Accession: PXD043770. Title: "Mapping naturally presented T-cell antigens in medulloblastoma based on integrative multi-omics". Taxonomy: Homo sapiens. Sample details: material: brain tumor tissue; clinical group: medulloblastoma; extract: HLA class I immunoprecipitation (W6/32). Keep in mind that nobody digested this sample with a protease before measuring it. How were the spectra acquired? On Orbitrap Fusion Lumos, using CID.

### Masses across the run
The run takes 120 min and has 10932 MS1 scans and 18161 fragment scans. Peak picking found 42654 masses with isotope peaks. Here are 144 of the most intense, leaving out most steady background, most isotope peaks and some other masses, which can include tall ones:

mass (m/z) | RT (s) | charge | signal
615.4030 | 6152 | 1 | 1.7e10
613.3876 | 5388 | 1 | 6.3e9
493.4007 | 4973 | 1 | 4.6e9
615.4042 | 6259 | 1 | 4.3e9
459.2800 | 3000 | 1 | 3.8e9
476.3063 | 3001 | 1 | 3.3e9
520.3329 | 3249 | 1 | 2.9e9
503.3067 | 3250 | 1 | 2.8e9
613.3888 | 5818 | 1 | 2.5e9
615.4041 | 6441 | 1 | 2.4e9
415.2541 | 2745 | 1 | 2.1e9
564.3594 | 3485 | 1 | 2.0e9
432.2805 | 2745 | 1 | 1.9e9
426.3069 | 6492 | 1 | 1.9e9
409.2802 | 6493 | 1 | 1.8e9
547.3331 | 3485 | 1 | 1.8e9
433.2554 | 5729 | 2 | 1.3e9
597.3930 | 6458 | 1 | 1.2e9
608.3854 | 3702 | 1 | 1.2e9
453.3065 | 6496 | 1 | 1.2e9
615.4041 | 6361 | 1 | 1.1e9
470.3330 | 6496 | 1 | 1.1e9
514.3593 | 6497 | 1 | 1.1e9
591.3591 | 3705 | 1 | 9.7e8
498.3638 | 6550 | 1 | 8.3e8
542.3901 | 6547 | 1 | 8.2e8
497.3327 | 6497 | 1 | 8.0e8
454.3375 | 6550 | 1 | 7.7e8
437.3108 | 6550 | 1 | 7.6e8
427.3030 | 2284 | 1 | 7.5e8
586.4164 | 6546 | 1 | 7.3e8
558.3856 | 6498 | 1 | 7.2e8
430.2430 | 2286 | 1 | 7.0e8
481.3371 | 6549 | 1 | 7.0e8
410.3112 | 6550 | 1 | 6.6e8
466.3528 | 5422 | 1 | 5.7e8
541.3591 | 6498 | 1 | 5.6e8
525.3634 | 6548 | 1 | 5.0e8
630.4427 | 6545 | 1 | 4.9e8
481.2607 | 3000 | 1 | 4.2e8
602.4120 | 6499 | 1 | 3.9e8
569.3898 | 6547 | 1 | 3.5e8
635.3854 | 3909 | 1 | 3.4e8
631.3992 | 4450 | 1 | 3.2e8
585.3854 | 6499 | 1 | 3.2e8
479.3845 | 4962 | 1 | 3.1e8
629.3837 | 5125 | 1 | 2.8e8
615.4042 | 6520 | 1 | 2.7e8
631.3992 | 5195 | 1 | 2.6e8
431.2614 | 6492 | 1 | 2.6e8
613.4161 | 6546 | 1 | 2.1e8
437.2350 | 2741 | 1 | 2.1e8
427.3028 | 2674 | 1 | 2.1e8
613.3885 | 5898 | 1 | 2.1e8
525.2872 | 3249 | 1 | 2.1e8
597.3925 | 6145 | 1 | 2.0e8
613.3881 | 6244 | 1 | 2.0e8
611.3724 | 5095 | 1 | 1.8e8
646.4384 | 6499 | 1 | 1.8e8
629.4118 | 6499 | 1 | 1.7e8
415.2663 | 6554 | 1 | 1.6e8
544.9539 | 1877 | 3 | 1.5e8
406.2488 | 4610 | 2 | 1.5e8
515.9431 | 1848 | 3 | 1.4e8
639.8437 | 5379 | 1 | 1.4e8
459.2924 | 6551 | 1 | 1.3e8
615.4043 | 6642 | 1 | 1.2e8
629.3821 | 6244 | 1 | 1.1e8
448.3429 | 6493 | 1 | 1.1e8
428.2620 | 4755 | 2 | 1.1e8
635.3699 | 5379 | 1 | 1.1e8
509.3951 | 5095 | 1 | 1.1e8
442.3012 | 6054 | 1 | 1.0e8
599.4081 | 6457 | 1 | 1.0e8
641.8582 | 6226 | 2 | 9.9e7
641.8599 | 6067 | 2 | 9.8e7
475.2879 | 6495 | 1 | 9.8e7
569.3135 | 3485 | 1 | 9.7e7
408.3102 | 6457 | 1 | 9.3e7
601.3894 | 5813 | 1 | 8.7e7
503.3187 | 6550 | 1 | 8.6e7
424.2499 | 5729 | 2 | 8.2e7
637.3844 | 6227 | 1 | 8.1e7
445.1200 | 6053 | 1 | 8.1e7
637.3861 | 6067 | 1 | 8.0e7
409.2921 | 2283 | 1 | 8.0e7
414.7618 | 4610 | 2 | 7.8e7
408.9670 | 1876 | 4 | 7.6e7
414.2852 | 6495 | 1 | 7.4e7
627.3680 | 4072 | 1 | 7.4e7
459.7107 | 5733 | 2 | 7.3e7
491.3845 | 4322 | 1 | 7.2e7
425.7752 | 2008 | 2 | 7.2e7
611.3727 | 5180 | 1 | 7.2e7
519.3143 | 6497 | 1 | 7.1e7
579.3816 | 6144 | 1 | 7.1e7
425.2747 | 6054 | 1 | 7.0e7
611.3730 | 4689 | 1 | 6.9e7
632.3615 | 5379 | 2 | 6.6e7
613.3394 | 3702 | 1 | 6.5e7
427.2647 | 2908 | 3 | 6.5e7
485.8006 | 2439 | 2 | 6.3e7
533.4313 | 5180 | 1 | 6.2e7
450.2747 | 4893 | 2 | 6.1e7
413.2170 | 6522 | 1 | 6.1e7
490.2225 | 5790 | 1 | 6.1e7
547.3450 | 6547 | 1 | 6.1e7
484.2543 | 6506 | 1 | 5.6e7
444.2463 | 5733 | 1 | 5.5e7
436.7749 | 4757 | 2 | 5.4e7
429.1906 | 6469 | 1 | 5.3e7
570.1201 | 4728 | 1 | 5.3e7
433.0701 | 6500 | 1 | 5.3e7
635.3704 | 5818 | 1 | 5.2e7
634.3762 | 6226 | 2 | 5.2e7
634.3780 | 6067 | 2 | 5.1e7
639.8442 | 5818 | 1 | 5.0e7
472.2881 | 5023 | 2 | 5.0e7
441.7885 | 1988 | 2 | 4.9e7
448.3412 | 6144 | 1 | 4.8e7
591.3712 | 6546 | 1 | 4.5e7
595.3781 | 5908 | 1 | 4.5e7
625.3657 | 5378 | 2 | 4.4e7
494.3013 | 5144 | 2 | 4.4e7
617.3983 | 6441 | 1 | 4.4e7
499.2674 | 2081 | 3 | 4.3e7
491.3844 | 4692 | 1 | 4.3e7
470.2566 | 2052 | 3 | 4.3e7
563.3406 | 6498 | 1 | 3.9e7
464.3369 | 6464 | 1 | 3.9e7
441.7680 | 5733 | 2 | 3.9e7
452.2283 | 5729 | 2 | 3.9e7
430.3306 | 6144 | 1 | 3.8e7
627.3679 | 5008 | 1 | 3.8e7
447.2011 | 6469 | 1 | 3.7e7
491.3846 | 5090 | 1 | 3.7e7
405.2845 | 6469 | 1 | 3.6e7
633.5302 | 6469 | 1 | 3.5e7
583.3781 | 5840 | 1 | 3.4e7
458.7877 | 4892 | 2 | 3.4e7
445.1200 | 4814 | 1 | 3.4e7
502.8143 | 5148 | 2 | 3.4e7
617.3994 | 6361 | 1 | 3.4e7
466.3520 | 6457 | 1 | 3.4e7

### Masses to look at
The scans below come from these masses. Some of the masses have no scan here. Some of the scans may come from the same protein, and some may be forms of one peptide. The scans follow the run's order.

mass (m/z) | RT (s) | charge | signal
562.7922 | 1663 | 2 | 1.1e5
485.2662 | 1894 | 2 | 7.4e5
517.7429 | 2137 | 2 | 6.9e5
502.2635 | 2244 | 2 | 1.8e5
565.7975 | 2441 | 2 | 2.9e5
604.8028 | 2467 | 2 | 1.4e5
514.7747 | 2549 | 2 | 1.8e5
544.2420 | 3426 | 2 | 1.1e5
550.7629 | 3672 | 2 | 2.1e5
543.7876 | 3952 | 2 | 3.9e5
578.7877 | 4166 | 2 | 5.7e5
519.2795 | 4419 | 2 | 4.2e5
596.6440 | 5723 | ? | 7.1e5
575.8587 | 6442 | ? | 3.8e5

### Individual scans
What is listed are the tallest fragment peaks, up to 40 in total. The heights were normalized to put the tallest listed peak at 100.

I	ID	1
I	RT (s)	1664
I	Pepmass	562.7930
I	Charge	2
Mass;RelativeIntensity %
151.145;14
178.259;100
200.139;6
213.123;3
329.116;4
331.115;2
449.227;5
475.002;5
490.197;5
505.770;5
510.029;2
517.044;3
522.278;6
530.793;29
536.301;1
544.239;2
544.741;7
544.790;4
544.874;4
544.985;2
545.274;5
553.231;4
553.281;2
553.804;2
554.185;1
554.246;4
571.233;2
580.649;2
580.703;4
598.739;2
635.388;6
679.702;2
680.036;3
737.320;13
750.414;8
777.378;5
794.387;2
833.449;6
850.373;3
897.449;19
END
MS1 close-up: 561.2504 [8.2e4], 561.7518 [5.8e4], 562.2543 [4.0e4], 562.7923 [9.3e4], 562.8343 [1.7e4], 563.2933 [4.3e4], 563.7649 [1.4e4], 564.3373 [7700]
Explained peaks: a2 200.139, y7++ 449.227, b4 490.197, y8++ 505.770, prec-CH4SO++ 530.793, y5 635.388, y6 750.414, y7-CH4SO 833.449, b7 850.373, y7 897.449
Best match: NIM(+15.99)DFNVKK (confidence 99%)

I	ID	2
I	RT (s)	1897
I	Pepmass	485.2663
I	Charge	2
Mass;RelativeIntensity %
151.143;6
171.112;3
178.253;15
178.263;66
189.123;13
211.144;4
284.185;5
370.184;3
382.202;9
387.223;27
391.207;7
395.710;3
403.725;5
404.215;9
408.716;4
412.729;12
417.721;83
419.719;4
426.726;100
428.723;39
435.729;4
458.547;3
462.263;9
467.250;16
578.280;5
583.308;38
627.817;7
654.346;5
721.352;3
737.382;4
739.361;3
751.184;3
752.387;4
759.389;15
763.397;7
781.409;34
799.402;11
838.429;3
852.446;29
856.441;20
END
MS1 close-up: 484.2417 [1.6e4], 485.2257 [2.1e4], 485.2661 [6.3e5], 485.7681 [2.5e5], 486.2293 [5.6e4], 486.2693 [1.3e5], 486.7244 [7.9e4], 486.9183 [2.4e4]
Explained peaks: y2-H2O 171.112, y2 189.123, b2 211.144, b7-H2O++ 382.202, y4 387.223, b7++ 391.207, b8-H2O++ 417.721, y8-H2O++ 419.719, b8++ 426.726, y8++ 428.723, b5 583.308, y7 759.389, b7-H2O 763.397, b7 781.409, y8-H2O 838.429, b8 852.446, y8 856.441
Best match: LPKEDPTAV (confidence 99%)

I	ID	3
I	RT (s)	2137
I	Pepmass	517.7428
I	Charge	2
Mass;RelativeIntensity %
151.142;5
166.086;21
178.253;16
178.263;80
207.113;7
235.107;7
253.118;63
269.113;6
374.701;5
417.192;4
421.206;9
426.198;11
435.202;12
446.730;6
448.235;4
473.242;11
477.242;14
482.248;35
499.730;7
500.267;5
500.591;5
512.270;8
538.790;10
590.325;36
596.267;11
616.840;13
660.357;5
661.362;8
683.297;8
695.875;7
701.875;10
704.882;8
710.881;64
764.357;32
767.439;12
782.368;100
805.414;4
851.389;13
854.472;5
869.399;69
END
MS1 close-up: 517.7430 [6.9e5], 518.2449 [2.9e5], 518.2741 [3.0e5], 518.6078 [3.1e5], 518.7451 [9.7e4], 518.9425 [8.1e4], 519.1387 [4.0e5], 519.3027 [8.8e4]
Explained peaks: y1 166.086, y2-H2O 235.107, y2 253.118, y4-H2O 421.206, b8-H2O++ 426.198, b8++ 435.202, b5 596.267, b6 683.297, b7-H2O 764.357, b7 782.368, b8-H2O 851.389, b8 869.399
Best match: LSHEESVSF (confidence 99%)

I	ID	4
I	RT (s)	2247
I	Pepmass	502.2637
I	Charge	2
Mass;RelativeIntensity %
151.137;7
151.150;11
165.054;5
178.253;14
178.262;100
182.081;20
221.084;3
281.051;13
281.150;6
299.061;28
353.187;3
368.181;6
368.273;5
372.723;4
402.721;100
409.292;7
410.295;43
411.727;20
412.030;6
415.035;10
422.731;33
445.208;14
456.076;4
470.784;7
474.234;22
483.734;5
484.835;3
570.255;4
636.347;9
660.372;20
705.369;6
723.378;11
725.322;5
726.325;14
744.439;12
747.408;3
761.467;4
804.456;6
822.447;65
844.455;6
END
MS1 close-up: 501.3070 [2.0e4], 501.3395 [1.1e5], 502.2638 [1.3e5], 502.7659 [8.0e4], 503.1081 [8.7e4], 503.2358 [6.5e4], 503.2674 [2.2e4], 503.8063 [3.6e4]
Explained peaks: y1 182.081, y2 281.150, b7-H2O++ 353.187, y3 368.181, b8-H2O++ 402.721, b8++ 411.727, b6 636.347, b7-H2O 705.369, b7 723.378, b8 822.447
Best match: HVANTLSVY (confidence 75%); alternatively other (confidence 25%)

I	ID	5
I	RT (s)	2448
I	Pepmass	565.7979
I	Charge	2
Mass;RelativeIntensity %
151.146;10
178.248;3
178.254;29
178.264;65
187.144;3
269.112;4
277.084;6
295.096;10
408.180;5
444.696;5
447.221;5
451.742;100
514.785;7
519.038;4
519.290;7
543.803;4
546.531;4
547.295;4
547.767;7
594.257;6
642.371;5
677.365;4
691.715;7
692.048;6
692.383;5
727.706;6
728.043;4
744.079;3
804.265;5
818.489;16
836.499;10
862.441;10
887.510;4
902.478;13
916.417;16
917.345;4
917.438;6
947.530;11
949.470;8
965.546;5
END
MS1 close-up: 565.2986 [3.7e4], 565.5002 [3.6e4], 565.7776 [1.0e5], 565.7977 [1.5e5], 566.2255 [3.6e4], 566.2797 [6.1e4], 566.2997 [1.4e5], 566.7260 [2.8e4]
Explained peaks: y2-H2O 277.084, y2 295.096, y3 408.180, y7++ 451.742, y5 677.365, b7-H2O 818.489, b7 836.499, y7 902.478, b8-H2O 947.530, b8 965.546
Best match: EVPQRLLEM(+15.99) (confidence 99%)

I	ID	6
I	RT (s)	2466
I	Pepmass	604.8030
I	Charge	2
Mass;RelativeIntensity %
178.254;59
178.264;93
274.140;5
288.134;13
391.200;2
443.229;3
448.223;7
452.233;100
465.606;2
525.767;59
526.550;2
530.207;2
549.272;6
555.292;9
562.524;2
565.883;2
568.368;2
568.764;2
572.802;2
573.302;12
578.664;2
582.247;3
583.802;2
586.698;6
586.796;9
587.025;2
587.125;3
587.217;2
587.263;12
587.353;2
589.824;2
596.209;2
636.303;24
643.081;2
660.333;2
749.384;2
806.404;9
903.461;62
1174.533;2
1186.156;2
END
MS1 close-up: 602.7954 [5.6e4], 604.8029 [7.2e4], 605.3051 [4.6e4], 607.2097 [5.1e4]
Explained peaks: b3-H2O 288.134, y3 391.200, y9-H2O++ 443.229, y4 448.223, y9++ 452.233, y10++ 525.767, y5 549.272, b6-H2O 555.292, prec-CH4SO++ 572.802, b6 573.302, y6 636.303, b7 660.333, y7 749.384, y8 806.404, y9 903.461
Best match: ASFPGISTGPM(+15.99)K (confidence 99%)

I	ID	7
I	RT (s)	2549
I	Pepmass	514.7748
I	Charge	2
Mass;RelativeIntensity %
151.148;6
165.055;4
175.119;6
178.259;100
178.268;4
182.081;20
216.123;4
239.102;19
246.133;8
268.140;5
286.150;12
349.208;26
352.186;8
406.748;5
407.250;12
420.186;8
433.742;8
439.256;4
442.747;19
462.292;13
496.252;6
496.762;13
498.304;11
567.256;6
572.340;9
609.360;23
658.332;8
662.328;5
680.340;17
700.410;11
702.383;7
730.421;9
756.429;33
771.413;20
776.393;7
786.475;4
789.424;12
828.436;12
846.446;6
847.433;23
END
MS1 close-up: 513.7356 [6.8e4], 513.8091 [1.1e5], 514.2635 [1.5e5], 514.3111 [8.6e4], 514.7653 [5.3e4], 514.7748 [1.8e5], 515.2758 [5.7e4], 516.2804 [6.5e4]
Explained peaks: y3 349.208, b4 420.186, y7-H2O++ 433.742, y7++ 442.747, y4 462.292, b5 567.256, y5 609.360, b6-H2O 662.328, b6 680.340, y6 756.429
Best match: GSQFFITTK (confidence 99%)

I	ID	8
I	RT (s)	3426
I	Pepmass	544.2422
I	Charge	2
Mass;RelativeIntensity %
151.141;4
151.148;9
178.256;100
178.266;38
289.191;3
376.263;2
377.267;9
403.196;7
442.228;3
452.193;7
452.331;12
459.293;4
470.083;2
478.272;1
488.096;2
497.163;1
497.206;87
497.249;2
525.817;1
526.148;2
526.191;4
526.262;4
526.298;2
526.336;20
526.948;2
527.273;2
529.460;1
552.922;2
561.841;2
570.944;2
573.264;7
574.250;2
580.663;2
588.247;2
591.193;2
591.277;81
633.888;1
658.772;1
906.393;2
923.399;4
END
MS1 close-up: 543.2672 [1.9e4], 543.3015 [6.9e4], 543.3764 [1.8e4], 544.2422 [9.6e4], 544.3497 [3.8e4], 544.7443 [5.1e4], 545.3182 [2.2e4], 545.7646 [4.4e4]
Explained peaks: no assignments
Best match: unassigned

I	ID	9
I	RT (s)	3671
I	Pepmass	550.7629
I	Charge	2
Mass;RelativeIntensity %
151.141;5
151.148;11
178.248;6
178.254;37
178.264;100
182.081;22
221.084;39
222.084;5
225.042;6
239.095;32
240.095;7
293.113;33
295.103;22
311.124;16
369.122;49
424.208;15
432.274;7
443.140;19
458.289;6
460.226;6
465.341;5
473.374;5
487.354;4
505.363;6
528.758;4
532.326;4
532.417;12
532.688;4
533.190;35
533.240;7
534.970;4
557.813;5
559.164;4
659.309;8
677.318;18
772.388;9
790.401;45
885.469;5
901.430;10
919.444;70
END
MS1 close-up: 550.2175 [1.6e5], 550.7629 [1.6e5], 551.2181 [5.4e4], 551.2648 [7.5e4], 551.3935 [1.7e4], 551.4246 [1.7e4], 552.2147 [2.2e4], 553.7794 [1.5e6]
Explained peaks: y1 182.081, y2-H2O 293.113, y2 311.124, y3 424.208, b6-H2O 659.309, b6 677.318, b7-H2O 772.388, b7 790.401, b8-H2O 901.430, b8 919.444
Best match: ELM(+15.99)SSLIEY (confidence 90%)

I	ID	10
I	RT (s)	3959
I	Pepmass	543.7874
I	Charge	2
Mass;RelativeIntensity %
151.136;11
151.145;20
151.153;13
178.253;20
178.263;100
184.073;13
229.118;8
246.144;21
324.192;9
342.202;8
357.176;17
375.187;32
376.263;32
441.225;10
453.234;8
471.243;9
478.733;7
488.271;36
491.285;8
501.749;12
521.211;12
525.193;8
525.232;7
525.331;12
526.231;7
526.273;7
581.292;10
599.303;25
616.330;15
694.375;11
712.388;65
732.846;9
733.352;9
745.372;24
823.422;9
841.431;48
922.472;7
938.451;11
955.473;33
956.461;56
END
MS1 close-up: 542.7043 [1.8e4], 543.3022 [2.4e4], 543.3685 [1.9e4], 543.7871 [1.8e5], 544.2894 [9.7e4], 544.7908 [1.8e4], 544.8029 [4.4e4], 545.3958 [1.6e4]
Explained peaks: b2 229.118, y2 246.144, b3-H2O 324.192, b3 342.202, y3-H2O 357.176, y3 375.187, b4-H2O 453.234, b4 471.243, y4 488.271, b5-H2O 581.292, b5 599.303, y5 616.330, b6-H2O 694.375, b6 712.388, y6 745.372, b7-H2O 823.422, b7 841.431, b8-NH3 938.451, b8 955.473
Best match: EVIEQIENL (confidence 99%)

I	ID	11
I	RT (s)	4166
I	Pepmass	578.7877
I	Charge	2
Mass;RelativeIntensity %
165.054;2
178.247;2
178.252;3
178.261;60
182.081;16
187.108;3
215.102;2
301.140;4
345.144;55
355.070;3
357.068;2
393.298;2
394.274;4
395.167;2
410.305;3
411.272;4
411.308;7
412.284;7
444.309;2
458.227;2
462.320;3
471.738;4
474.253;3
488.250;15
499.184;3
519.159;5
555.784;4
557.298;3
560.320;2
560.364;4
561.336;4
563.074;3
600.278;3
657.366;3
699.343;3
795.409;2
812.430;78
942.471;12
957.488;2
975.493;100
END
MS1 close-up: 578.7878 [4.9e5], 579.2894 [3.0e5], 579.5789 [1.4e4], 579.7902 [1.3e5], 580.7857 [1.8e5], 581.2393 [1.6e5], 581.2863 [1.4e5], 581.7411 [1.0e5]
Explained peaks: y1 182.081, a2 187.108, b2 215.102, y2 345.144, y3 458.227, y7++ 471.738, b8++ 488.250, y4 557.298, b5 600.278, b6 699.343, y6 795.409, b7 812.430, y7 942.471, b8-H2O 957.488, b8 975.493
Best match: DVFTHVLYY (confidence 99%)

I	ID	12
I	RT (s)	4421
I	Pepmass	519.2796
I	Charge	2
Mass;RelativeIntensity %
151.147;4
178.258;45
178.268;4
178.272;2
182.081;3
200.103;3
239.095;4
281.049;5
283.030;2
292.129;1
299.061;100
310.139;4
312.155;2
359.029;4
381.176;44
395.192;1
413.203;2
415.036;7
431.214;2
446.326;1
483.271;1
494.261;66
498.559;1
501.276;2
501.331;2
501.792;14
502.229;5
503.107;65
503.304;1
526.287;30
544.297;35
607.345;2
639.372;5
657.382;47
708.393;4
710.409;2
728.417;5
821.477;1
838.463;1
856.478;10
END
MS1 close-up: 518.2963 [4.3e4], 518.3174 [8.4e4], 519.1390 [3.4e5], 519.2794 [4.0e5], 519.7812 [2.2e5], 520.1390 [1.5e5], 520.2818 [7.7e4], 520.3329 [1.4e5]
Explained peaks: y1 182.081, int(AQ) 200.103, y2-H2O 292.129, y2 310.139, b3-H2O 312.155, y3 381.176, b4-H2O 413.203, b4 431.214, y4 494.261, b5-H2O 526.287, b5 544.297, y5 607.345, b6-H2O 639.372, b6 657.382, y6 708.393, b7-H2O 710.409, b7 728.417, y7 821.477, b8-H2O 838.463, b8 856.478
Best match: DTITILAQY (confidence 99%)

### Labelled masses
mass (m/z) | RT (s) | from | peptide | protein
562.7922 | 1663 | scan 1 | NIM(+15.99)DFNVKK | SH3GLB1
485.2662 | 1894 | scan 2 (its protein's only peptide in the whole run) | LPKEDPTAV | COPG1 (rests on one peptide)
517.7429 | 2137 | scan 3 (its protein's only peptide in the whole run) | LSHEESVSF | HBP1 (rests on one peptide)
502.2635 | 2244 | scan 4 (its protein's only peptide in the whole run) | HVANTLSVY (uncertain) | PIGK, if the peptide is right (rests on one peptide)
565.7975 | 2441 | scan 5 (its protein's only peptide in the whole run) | EVPQRLLEM(+15.99) | STK36 (rests on one peptide)
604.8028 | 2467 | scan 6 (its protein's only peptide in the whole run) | ASFPGISTGPM(+15.99)K | LAMB1 (rests on one peptide)
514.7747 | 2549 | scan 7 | GSQFFITTK | NKTR (or a close relative)
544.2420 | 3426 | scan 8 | unknown | -
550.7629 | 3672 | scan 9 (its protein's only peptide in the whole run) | ELM(+15.99)SSLIEY | FRMD8P1 (or a close relative) (rests on one peptide)
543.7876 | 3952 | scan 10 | EVIEQIENL | NKTR
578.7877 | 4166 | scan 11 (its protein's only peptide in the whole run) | DVFTHVLYY | ABTB1 (rests on one peptide)
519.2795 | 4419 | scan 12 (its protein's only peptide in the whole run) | DTITILAQY | DLG5 (rests on one peptide)
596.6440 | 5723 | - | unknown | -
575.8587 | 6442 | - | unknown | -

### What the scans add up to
- Scans 7 and 10: 2 peptides of NK-tumor recognition protein (NKTR, P30414). These scans cover residues 120-128 and 148-156 of its 1462 residues. 1 of the peptides could also come from a close relative.